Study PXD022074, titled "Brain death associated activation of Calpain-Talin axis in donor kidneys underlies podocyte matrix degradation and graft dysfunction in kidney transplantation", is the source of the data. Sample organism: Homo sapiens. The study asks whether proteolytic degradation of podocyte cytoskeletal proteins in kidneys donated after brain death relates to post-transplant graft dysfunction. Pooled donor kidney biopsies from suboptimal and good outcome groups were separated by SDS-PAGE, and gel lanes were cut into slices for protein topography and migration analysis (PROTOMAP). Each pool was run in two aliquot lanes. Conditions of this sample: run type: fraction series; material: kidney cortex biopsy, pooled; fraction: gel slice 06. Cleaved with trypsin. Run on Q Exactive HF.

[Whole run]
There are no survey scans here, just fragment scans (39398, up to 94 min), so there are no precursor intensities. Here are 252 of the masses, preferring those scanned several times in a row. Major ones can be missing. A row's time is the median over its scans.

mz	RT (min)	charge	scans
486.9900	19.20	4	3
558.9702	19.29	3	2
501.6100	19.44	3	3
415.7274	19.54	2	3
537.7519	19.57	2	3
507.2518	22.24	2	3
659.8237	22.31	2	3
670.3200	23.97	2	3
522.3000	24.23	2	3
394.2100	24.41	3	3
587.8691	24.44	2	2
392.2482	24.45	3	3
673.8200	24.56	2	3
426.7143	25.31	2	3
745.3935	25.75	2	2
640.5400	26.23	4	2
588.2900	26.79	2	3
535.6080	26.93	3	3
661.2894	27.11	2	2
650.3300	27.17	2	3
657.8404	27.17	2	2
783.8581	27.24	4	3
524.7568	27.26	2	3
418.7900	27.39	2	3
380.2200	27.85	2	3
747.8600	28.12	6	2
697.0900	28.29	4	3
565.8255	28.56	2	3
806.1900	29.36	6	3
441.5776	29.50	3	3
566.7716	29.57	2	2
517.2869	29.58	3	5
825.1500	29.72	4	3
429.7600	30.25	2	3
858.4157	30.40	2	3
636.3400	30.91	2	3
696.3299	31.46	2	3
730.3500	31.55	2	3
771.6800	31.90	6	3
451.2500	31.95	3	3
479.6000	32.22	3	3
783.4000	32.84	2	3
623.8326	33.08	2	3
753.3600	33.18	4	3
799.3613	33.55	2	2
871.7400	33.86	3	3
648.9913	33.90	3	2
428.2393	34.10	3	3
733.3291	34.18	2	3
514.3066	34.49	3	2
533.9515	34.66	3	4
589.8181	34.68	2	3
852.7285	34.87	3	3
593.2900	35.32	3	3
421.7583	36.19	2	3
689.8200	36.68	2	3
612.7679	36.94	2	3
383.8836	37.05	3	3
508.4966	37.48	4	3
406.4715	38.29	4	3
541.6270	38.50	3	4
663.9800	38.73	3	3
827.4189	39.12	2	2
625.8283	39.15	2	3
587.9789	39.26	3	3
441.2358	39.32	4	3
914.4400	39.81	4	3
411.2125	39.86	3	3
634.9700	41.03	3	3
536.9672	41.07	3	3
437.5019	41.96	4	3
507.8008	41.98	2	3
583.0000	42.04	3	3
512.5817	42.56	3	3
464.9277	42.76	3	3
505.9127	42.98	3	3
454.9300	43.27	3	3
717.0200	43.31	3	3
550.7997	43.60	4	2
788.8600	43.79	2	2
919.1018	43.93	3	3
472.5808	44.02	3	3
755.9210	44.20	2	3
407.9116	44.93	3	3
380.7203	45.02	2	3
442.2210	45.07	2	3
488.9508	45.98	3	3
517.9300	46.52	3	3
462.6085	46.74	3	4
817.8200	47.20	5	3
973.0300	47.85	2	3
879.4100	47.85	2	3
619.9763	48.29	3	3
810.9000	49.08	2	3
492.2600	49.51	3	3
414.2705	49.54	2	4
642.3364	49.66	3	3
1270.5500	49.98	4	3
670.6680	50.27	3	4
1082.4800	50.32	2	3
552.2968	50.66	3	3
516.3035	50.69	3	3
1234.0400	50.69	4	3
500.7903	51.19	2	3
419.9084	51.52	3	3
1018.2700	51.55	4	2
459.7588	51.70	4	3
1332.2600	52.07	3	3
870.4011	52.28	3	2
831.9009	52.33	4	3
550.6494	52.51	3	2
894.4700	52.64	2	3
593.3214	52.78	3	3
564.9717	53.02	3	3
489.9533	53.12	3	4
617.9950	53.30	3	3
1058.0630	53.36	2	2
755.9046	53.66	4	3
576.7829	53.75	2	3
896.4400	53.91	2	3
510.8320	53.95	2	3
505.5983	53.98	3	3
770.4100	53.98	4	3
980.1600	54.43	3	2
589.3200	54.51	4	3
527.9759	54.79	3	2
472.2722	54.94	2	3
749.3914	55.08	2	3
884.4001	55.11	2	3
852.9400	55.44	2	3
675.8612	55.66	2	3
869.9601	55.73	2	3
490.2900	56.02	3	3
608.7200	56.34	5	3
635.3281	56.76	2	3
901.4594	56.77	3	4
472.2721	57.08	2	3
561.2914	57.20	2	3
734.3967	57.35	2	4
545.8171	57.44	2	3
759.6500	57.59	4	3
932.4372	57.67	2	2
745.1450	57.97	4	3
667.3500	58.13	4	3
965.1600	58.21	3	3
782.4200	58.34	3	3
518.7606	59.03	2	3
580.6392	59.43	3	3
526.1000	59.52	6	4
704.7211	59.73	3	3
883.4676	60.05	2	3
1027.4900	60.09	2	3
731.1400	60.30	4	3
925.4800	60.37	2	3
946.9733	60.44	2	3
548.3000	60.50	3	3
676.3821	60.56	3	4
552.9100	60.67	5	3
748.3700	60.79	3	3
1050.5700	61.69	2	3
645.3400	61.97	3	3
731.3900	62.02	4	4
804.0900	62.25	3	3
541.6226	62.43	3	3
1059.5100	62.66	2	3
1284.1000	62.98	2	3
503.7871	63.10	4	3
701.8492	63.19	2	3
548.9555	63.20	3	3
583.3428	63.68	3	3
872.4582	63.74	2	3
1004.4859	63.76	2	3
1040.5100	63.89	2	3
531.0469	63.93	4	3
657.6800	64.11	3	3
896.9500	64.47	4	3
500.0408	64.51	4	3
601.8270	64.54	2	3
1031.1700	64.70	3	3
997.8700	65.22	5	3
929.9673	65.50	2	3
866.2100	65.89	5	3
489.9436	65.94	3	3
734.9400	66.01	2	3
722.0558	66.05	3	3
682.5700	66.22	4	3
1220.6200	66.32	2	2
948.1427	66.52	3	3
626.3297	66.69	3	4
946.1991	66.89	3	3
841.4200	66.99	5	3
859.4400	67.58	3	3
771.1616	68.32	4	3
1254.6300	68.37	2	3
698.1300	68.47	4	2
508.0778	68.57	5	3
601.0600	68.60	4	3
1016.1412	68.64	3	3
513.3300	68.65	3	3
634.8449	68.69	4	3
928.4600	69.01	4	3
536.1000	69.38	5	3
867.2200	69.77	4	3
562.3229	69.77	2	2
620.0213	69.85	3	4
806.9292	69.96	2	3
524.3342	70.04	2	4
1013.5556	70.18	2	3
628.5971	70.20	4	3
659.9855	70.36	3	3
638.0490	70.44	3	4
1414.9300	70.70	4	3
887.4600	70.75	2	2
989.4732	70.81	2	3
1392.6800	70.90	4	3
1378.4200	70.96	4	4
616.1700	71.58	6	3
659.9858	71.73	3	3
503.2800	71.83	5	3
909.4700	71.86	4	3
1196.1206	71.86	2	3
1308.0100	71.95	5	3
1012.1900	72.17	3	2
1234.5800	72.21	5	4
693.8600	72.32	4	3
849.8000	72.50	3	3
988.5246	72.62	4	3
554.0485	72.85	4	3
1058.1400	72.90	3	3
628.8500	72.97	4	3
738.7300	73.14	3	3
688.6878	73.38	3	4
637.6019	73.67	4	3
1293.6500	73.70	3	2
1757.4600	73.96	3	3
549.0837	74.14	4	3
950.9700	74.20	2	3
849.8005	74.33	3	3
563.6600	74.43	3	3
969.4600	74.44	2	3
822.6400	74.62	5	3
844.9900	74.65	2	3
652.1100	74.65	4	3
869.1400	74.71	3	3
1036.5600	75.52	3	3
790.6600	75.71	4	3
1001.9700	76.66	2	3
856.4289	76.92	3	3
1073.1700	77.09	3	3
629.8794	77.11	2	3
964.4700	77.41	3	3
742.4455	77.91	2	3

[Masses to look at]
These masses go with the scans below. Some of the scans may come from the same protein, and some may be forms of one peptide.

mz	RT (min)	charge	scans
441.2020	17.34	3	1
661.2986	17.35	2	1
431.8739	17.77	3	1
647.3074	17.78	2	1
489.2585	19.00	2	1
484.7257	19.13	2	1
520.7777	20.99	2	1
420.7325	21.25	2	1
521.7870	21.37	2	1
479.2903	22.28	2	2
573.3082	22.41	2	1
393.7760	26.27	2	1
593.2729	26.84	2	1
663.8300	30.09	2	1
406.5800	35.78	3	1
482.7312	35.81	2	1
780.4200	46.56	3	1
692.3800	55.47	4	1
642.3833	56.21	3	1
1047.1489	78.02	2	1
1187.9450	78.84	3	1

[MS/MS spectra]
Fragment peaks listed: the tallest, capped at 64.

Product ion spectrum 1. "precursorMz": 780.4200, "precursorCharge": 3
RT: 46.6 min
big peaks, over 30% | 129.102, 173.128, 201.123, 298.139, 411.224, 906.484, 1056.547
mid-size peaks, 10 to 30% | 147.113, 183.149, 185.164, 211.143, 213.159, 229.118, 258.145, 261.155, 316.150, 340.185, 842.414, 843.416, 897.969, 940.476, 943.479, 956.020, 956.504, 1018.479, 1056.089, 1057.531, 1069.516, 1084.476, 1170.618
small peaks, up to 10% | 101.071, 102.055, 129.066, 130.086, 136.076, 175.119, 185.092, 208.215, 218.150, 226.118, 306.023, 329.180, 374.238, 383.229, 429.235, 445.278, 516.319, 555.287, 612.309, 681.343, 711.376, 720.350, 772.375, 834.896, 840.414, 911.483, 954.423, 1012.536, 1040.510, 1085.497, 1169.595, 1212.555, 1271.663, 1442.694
Match: DISLVPTRQEVEAEKQAALNK (probable)
Protein: Pleckstrin homology domain-containing family A member 6 (PLEKHA6, Q9Y2H5)
Peak identities:
y1: 147.11
y2: 261.16
y3: 374.24
y4: 445.28
y5: 516.32
y16^2: 906.48
y17^2: 956.02
y19^2: 1056.09
b2: 229.12
b3: 316.15
b4: 429.24
y1-18: 129.10
y1-17: 130.09
y16-17^2: 897.97
b3-18: 298.14
b4-18: 411.22
b13-17^2: 711.38
a2: 201.12
internal-LV-28: 185.16
internal-LV: 213.16
internal-EK: 258.15
internal-AEK: 329.18
internal-PTRQE: 612.31
Imm-Q: 101.07
Imm-E: 102.06

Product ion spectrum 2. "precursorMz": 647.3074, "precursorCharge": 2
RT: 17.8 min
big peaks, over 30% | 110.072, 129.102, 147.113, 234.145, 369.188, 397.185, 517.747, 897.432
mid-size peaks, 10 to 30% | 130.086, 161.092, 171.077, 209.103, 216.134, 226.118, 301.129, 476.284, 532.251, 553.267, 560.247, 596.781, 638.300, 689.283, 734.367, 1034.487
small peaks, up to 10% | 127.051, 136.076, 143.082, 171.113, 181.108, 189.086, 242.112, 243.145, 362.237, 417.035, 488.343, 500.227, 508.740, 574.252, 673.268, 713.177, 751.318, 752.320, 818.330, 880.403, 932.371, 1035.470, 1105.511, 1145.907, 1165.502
Match: TSAHYEENKSK (confident)
Protein: Cytoplasmic FMR1-interacting protein 2 (CYFIP2, Q96F07)
Peak identities:
y1: 147.11
y2: 234.15
y3: 362.24
y4: 476.28
y6: 734.37
y7: 897.43
y8: 1034.49
y8^2: 517.75
y9: 1105.51
y9^2: 553.27
y10^2: 596.78
b2: 189.09
b4: 397.19
b5: 560.25
b6: 689.28
b7: 818.33
b8: 932.37
b10^2: 574.25
y1-18: 129.10
y1-17: 130.09
y2-18: 216.13
y7-17: 880.40
y8-18^2: 508.74
b2-18: 171.08
b3-18: 242.11
a2: 161.09
a4: 369.19
a5: 532.25
parent-18^2: 638.30
internal-AH-28: 181.11
internal-AH: 209.10
internal-NK: 243.15
internal-HY: 301.13
Imm-H: 110.07
Imm-Y: 136.08

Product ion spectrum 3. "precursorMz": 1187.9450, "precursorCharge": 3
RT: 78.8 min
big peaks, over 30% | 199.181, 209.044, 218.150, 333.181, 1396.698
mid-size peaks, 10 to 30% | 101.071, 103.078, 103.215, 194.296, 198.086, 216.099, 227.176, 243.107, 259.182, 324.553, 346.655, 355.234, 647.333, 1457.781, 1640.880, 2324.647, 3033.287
Match: IIQNTEAGTEDYEDLTQALNLIKDIISQVDAK (possible)
Protein: Rho guanine nucleotide exchange factor 18 (ARHGEF18, Q6ZSZ5), if the peptide is right
Peak identities:
y2: 218.15
y3: 333.18
y6: 647.33
y25^2: 1396.70
b2: 227.18
b3: 355.23
a2: 199.18
internal-NT-18: 198.09
internal-NT: 216.10
internal-QN: 243.11
Imm-Q: 101.07

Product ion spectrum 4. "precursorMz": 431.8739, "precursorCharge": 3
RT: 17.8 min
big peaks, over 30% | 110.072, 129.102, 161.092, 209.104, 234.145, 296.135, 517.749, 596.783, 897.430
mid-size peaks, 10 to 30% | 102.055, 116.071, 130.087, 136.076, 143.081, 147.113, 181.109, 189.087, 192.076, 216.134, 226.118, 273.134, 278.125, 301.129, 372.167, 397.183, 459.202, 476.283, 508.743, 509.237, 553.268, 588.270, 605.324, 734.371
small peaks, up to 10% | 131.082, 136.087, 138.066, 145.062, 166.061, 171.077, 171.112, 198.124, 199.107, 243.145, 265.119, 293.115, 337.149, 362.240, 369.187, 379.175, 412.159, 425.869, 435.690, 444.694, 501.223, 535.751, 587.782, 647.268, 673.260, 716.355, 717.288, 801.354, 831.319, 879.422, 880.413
Same neutral mass as scan 2, in a different charge state and at about the same time. The peaks in common include that scan's y2, y3, y4, y6, y7, y8^2, y9^2 and y10^2.
Match: TSAHYEENKSK (confident)
Protein: Cytoplasmic FMR1-interacting protein 2 (CYFIP2, Q96F07)
Peak identities:
y1: 147.11
y2: 234.15
y3: 362.24
y4: 476.28
y5: 605.32
y6: 734.37
y7: 897.43
y8^2: 517.75
y9^2: 553.27
y10^2: 596.78
b2: 189.09
b4: 397.18
y1-18: 129.10
y1-17: 130.09
y2-18: 216.13
y6-18: 716.36
y7-18: 879.42
y7-17: 880.41
y8-18^2: 508.74
y8-17^2: 509.24
y10-18^2: 587.78
y10-17^2: 588.27
b2-18: 171.08
b4-18: 379.18
a2: 161.09
a4: 369.19
parent-18^3: 425.87
internal-AH-28: 181.11
internal-AH: 209.10
internal-NK: 243.15
internal-YE-28: 265.12
internal-HY-28: 273.13
internal-SAH-18: 278.13
internal-YE: 293.12
internal-SAH: 296.14
internal-HY: 301.13
internal-AHY: 372.17
internal-SAHY: 459.20
Imm-E: 102.06
Imm-H: 110.07
Imm-Y: 136.08

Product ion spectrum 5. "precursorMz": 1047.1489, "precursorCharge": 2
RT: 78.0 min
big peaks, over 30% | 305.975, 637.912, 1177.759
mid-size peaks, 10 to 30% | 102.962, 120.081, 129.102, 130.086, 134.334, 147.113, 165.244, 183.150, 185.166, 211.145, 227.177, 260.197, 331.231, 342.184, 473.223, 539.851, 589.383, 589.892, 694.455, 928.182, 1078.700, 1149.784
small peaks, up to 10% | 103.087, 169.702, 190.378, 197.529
Match: VLSSIRVPIIVPIMMLAIK (probable)
Protein: AP-3 complex subunit beta-1 (AP3B1, O00203) (or a close relative)
Peak identities:
y1: 147.11
y2: 260.20
y3: 331.23
b10: 1078.70
b10^2: 539.85
b11: 1177.76
b11^2: 589.38
b12^2: 637.91
b13^2: 694.46
y1-18: 129.10
y1-17: 130.09
a2: 185.17
internal-PI-28: 183.15
internal-PI: 211.15
internal-II: 227.18
internal-PIM: 342.18
internal-PIMM: 473.22

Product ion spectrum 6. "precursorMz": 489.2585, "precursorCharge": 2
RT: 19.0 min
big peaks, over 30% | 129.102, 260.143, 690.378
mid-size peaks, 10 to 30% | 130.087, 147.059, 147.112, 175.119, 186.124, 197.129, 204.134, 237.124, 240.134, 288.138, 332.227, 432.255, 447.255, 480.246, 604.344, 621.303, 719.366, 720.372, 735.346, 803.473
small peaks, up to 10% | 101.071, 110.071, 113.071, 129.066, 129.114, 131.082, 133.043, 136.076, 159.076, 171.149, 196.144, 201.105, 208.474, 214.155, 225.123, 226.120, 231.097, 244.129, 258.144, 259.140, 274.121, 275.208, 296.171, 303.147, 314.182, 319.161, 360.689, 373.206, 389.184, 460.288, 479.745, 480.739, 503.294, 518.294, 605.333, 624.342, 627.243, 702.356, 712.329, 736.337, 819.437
Match: EKDTAGVTR via the M+1 peak (probable) or KEMEAKNK (unlikely)
The fragments do not clearly separate these candidates.
Peak identities for the leading candidate:
y1: 175.12
y4: 432.26
y5: 503.29
y6: 604.34
y7: 719.37
b2: 258.14
y2-17: 259.14
b2-18: 240.13
parent-18^2: 479.75
parent-17^2: 480.25
Imm-R: 129.11
y7 iso1: 720.37

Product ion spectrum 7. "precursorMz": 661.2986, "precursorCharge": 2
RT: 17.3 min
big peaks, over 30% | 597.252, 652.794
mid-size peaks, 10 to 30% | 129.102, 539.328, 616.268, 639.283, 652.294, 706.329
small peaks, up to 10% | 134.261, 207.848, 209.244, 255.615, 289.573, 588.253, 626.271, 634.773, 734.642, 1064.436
Match: TRGEGDGRGC[Carbamidomethyl]EK (probable)
Protein: Pleckstrin homology domain-containing family A member 6 (PLEKHA6, Q9Y2H5)
Peak identities:
y6: 706.33
y10: 1064.44
b6: 616.27
b11^2: 588.25
y1-18: 129.10
parent-18^2: 652.29
parent-17^2: 652.79

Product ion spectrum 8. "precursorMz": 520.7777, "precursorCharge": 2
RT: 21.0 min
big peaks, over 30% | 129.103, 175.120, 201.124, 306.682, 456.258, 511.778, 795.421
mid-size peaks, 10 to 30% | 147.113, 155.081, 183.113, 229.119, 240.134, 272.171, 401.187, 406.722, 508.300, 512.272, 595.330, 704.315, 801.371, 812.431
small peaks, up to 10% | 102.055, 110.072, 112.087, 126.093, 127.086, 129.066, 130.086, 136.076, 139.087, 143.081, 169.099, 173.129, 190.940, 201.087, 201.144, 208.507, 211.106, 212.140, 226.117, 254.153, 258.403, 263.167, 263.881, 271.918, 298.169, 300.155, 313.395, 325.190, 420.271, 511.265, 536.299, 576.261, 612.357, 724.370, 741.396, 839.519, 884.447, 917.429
Match: EVAESPRPR (confident)
Protein: Pleckstrin homology-like domain family B member 1 (PHLDB1, Q86UU1)
Peak identities:
y1: 175.12
y2: 272.17
y4^2: 263.17
y5: 612.36
y5^2: 306.68
y6: 741.40
y7: 812.43
y7^2: 406.72
y8^2: 456.26
b2: 229.12
b3: 300.16
y4-17: 508.30
y5-17: 595.33
y5-17^2: 298.17
y6-17: 724.37
y7-17: 795.42
b2-18: 211.11
a1: 102.06
a2: 201.12
parent-18^2: 511.78
parent-17^2: 512.27
internal-AE: 201.09
Imm-R-17: 112.09

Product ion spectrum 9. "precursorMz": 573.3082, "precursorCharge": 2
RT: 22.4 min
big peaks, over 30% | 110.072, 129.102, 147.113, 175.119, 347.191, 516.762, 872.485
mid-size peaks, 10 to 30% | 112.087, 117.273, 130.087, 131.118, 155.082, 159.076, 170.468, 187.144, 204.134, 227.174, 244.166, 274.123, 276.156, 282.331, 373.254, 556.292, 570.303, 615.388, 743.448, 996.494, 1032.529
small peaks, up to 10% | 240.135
Match: LC[Carbamidomethyl]EQNKVVR (confident)
Protein: Pleckstrin homology domain-containing family A member 6 (PLEKHA6, Q9Y2H5)
Peak identities:
y1: 175.12
y3: 373.25
y5: 615.39
y6: 743.45
y7: 872.49
y8: 1032.53
y8^2: 516.76
b2: 274.12
Imm-R-17: 112.09

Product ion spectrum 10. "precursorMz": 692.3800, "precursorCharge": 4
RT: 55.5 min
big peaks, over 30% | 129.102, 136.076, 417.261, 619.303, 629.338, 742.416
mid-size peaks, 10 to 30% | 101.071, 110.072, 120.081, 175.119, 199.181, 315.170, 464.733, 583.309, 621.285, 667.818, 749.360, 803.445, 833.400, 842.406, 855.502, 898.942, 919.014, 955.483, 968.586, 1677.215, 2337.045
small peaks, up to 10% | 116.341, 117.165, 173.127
Match: KLC[Carbamidomethyl]NLLVDVEEWGQVVIIHMLTR via the M+1 peak (possible)
Protein: AP-3 complex subunit beta-1 (AP3B1, O00203), if the peptide is right
Peak identities:
y1: 175.12
b5: 629.34
b5^2: 315.17
b6: 742.42
Imm-Q: 101.07
Imm-H: 110.07

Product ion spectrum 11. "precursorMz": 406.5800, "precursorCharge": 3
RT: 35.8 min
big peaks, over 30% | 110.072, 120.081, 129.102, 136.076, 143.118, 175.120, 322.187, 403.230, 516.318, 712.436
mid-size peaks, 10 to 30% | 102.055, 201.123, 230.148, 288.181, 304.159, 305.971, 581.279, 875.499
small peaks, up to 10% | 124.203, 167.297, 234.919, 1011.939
Match: ITKYPVLVER (confident)
Protein: Rho guanine nucleotide exchange factor 18 (ARHGEF18, Q6ZSZ5) (or a close relative)
Peak identities:
y1: 175.12
y2: 304.16
y3: 403.23
y4: 516.32
y6: 712.44
y7: 875.50
internal-TK: 230.15
Imm-E: 102.06
Imm-Y: 136.08

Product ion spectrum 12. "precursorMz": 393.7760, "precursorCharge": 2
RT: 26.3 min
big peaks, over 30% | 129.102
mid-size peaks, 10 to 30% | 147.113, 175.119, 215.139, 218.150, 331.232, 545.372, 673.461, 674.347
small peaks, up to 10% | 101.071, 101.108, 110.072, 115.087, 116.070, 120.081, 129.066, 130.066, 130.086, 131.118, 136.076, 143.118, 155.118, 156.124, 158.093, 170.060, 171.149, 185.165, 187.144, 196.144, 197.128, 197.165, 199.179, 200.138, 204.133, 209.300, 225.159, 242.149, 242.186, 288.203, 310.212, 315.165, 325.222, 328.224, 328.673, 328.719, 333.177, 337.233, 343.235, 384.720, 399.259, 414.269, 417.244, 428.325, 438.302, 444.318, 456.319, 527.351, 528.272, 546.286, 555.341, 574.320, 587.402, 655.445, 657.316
Match: IKTLIAK (confident)
Protein: Pleckstrin homology domain-containing family A member 6 (PLEKHA6, Q9Y2H5)
Peak identities:
y1: 147.11
y2: 218.15
y3: 331.23
y4: 444.32
y5: 545.37
y6: 673.46
y6^2: 337.23
b2: 242.19
b3: 343.24
b4: 456.32
y1-18: 129.10
y1-17: 130.09
y2-18: 200.14
y5-18: 527.35
y6-18: 655.45
y6-17^2: 328.72
b2-17: 225.16
b3-18: 325.22
b4-18: 438.30
a4: 428.33
internal-TLI-18: 310.21
internal-TLI: 328.22
internal-TLIA: 399.26
Imm-K: 101.11

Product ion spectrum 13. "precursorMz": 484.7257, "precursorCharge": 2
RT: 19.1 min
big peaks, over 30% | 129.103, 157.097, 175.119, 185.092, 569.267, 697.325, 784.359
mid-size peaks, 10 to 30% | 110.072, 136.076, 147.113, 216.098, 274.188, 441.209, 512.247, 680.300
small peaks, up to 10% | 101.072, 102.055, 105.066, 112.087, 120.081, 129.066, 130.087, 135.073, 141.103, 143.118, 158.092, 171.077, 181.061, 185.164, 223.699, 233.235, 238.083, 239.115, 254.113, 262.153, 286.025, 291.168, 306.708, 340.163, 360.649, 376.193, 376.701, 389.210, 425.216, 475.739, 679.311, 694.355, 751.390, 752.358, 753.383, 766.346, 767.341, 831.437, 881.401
Match: SPSQGSYSR (confident)
Protein: Pleckstrin homology domain-containing family A member 6 (PLEKHA6, Q9Y2H5)
Peak identities:
y1: 175.12
y2: 262.15
y3: 425.22
y4: 512.25
y5: 569.27
y6: 697.33
y7: 784.36
y8: 881.40
y8^2: 441.21
b2: 185.09
y1-17: 158.09
y6-18: 679.31
y6-17: 680.30
y6-18^2: 340.16
y7-18: 766.35
y7-17: 767.34
b3-18: 254.11
a2: 157.10
internal-SQ: 216.10
Imm-Q: 101.07
Imm-R-17: 112.09
Imm-Y: 136.08

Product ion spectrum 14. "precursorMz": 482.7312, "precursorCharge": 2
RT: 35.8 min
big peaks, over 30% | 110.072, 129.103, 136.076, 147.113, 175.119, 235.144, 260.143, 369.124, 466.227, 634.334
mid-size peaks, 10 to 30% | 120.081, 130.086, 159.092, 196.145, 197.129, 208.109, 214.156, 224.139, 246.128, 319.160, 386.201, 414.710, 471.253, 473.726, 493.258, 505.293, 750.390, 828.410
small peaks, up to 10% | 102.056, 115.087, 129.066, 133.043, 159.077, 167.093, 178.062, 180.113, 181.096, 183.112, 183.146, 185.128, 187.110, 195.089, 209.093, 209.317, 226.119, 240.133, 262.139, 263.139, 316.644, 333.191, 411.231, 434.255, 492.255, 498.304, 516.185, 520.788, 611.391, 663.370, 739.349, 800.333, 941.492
Match: QPC[Carbamidomethyl]IFGDK (confident)
Protein: AP-3 complex subunit beta-1 (AP3B1, O00203)
Peak identities:
y1: 147.11
y2: 262.14
y3: 319.16
y4: 466.23
y6: 739.35
b2: 226.12
y1-18: 129.10
y1-17: 130.09
b2-18: 208.11
b2-17: 209.09
b3-17: 369.12
b7-18: 800.33
parent-18^2: 473.73
Imm-F: 120.08
Imm-C(cam): 133.04

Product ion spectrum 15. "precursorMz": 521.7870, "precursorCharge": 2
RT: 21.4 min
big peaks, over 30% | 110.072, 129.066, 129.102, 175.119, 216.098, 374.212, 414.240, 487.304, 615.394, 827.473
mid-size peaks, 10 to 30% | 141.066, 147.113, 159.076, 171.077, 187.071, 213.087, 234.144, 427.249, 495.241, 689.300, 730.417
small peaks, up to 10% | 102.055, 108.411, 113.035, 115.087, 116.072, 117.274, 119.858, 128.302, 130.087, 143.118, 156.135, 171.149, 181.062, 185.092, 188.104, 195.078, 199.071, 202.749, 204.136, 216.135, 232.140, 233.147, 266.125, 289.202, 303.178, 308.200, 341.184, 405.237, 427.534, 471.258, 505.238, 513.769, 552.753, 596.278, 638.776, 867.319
Match: TNPDKIAQR (confident)
Protein: Pleckstrin homology domain-containing family A member 6 (PLEKHA6, Q9Y2H5)
Peak identities:
y1: 175.12
y2: 303.18
y3: 374.21
y4: 487.30
y5: 615.39
y5^2: 308.20
y6: 730.42
y7: 827.47
y7^2: 414.24
y8^2: 471.26
b2: 216.10
y7-18^2: 405.24
b2-17: 199.07
a2: 188.10
internal-PD-28: 185.09
internal-PD: 213.09
internal-PDK: 341.18

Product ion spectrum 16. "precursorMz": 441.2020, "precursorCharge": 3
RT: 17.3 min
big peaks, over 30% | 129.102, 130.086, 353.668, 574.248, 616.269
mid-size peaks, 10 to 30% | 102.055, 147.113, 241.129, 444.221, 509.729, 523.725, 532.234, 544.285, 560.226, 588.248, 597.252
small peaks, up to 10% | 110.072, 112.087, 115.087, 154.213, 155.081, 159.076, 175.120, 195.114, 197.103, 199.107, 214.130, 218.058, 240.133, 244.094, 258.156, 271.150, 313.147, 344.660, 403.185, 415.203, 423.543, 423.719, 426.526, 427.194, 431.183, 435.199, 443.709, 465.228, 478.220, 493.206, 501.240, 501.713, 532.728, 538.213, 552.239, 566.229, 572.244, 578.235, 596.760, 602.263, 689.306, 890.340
Match: TRGEGDGRGC[Carbamidomethyl]EK (confident)
Protein: Pleckstrin homology domain-containing family A member 6 (PLEKHA6, Q9Y2H5)
Peak identities:
y1: 147.11
y4: 493.21
y6^2: 353.67
y10^2: 532.73
b2: 258.16
b4: 444.22
b5: 501.24
b6: 616.27
b8^2: 415.20
b9^2: 443.71
b10^2: 523.73
b11^2: 588.25
y1-18: 129.10
y1-17: 130.09
y6-17: 689.31
y6-18^2: 344.66
y8-17^2: 431.18
y11-17^2: 602.26
b2-17: 241.13
b4-17: 427.19
parent-18^3: 435.20
internal-RG: 214.13
internal-GC[Carbamidomethyl]: 218.06
internal-GEG: 244.09
internal-GRG: 271.15
Imm-E: 102.06
Imm-R-17: 112.09

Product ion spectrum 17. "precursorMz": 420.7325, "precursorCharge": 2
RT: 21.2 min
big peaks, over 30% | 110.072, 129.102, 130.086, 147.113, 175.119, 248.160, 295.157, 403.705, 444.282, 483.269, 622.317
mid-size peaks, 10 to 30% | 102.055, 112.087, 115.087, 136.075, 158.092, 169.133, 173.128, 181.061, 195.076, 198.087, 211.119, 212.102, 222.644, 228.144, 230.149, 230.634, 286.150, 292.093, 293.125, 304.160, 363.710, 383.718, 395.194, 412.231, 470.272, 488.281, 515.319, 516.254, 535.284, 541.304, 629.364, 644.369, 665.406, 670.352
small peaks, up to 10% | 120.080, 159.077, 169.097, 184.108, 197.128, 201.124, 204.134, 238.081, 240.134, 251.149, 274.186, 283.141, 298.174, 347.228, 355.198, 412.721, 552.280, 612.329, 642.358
Match: NPNAPVTK (confident)
Protein: Pleckstrin homology domain-containing family A member 6 (PLEKHA6, Q9Y2H5)
Peak identities:
y1: 147.11
y2: 248.16
y3: 347.23
y4: 444.28
y4^2: 222.64
y5: 515.32
y6: 629.36
y7^2: 363.71
b2: 212.10
y1-18: 129.10
y1-17: 130.09
y2-18: 230.15
y6-17: 612.33
y7-17^2: 355.20
b2-17: 195.08
a2: 184.11
internal-PNA: 283.14
internal-PVT: 298.17

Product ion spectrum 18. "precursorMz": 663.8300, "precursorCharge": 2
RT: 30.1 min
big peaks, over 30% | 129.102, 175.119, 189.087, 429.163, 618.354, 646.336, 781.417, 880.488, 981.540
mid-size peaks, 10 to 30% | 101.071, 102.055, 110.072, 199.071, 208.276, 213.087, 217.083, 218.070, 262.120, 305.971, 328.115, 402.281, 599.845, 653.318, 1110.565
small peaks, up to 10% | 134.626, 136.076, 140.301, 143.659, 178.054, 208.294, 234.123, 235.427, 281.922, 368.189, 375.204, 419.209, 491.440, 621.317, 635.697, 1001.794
Match: DTETVYSEVRK (confident)
Protein: Platelet endothelial cell adhesion molecule (PECAM1, P16284)
Peak identities:
y3: 402.28
y5: 618.35
y6: 781.42
y7: 880.49
y8: 981.54
y9: 1110.57
b2: 217.08
y1-18: 129.10
b2-18: 199.07
b3-18: 328.12
b4-18: 429.16
a2: 189.09
Imm-E: 102.06
Imm-Y: 136.08

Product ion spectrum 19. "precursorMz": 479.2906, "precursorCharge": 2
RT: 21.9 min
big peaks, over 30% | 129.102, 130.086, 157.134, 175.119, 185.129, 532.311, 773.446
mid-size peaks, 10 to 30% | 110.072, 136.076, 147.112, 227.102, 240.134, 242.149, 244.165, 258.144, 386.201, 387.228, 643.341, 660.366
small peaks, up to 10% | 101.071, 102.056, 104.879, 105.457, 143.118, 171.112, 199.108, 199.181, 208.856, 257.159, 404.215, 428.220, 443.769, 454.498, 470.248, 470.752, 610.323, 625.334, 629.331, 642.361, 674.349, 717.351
Match: ALLQKEQK (confident)
Protein: Pleckstrin homology-like domain family B member 1 (PHLDB1, Q86UU1)
Peak identities:
y1: 147.11
y3: 404.22
y4: 532.31
y5: 660.37
y6: 773.45
y6^2: 387.23
y7^2: 443.77
b2: 185.13
y1-18: 129.10
y1-17: 130.09
y2-18: 257.16
y2-17: 258.14
y3-18: 386.20
y5-18: 642.36
y5-17: 643.34
a2: 157.13
internal-LQ: 242.15
Imm-Q: 101.07
Imm-E: 102.06

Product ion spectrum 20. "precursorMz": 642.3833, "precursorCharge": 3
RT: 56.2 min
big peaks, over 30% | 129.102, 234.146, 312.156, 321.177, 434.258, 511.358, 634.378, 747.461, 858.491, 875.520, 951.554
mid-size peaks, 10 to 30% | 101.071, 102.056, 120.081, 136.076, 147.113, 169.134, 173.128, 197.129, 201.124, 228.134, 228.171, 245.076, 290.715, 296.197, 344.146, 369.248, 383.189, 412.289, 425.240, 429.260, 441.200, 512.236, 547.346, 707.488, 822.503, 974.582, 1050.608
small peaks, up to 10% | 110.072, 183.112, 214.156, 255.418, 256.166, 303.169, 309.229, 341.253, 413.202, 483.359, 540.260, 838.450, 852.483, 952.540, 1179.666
Match: VKVIAPVDEVQISILSSK (confident)
Protein: Platelet endothelial cell adhesion molecule (PECAM1, P16284)
Peak identities:
y1: 147.11
y2: 234.15
y3: 321.18
y4: 434.26
y5: 547.35
y6: 634.38
y7: 747.46
y8: 875.52
y9: 974.58
b2: 228.17
b5: 511.36
b7: 707.49
b8: 822.50
b9: 951.55
b10: 1050.61
y1-18: 129.10
y3-18: 303.17
y8-17: 858.49
y8-18^2: 429.26
b3-18: 309.23
b6-17^2: 296.20
internal-PV-28: 169.13
internal-IS-28: 173.13
internal-IS-18: 183.11
internal-PV: 197.13
internal-IS: 201.12
internal-VQ: 228.13
internal-DE: 245.08
internal-PVD: 312.16
internal-KVI: 341.25
internal-VDE: 344.15
internal-KVIA: 412.29
internal-PVDE: 441.20
Imm-Q: 101.07
Imm-E: 102.06

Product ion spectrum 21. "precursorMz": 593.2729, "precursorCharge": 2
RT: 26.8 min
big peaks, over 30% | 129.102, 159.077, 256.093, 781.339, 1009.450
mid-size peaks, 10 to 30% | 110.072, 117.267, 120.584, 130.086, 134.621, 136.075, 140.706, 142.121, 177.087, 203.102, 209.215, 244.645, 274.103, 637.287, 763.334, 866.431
Match: YSRTEGSLDGT (probable)
Protein: Platelet endothelial cell adhesion molecule (PECAM1, P16284)
Peak identities:
y2: 177.09
b5: 637.29
b7: 781.34
b9: 1009.45
y2-18: 159.08
y3-18: 274.10
b7-18: 763.33
Imm-Y: 136.08

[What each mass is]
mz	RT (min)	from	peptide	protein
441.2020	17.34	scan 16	TRGEGDGRGC[Carbamidomethyl]EK	PLEKHA6
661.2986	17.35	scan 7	TRGEGDGRGC[Carbamidomethyl]EK	PLEKHA6
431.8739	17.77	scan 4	TSAHYEENKSK	CYFIP2
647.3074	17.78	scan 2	TSAHYEENKSK	CYFIP2
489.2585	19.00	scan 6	EKDTAGVTR via the M+1 peak	-
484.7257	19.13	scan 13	SPSQGSYSR	PLEKHA6
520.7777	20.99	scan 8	EVAESPRPR	PHLDB1
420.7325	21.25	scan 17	NPNAPVTK	PLEKHA6
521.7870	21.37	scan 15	TNPDKIAQR	PLEKHA6
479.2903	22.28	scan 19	ALLQKEQK	PHLDB1
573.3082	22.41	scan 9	LC[Carbamidomethyl]EQNKVVR	PLEKHA6
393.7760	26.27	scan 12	IKTLIAK	PLEKHA6
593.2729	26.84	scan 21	YSRTEGSLDGT	PECAM1
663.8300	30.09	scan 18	DTETVYSEVRK	PECAM1
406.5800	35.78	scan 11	ITKYPVLVER	ARHGEF18 (or a close relative)
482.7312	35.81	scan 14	QPC[Carbamidomethyl]IFGDK	AP3B1
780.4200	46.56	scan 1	DISLVPTRQEVEAEKQAALNK	PLEKHA6
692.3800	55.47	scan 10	KLC[Carbamidomethyl]NLLVDVEEWGQVVIIHMLTR via the M+1 peak (uncertain)	AP3B1, if the peptide is right
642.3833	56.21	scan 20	VKVIAPVDEVQISILSSK	PECAM1
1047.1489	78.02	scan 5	VLSSIRVPIIVPIMMLAIK	AP3B1 (or a close relative)
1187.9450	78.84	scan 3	IIQNTEAGTEDYEDLTQALNLIKDIISQVDAK (uncertain)	ARHGEF18, if the peptide is right

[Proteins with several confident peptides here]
- Scans 1, 7, 9, 12, 13, 15, 16 and 17: 7 peptides of Pleckstrin homology domain-containing family A member 6 (PLEKHA6, Q9Y2H5). These scans cover residues 55-62, 207-218, 303-311, 459-467, 537-545, 747-767 and 954-960 of its 1048 residues.
- Scans 5 and 14: 2 peptides of AP-3 complex subunit beta-1 (AP3B1, O00203). These scans cover residues 138-156 and 891-898 of its 1094 residues. 1 of the peptides could also come from a close relative. Scan 10 may belong here too.
- Scans 8 and 19: 2 peptides of Pleckstrin homology-like domain family B member 1 (PHLDB1, Q86UU1). These scans cover residues 485-493 and 764-771 of its 1377 residues.
- Scans 18, 20 and 21: 3 peptides of Platelet endothelial cell adhesion molecule (PECAM1, P16284). These scans cover residues 494-511, 708-718 and 728-738 of its 738 residues.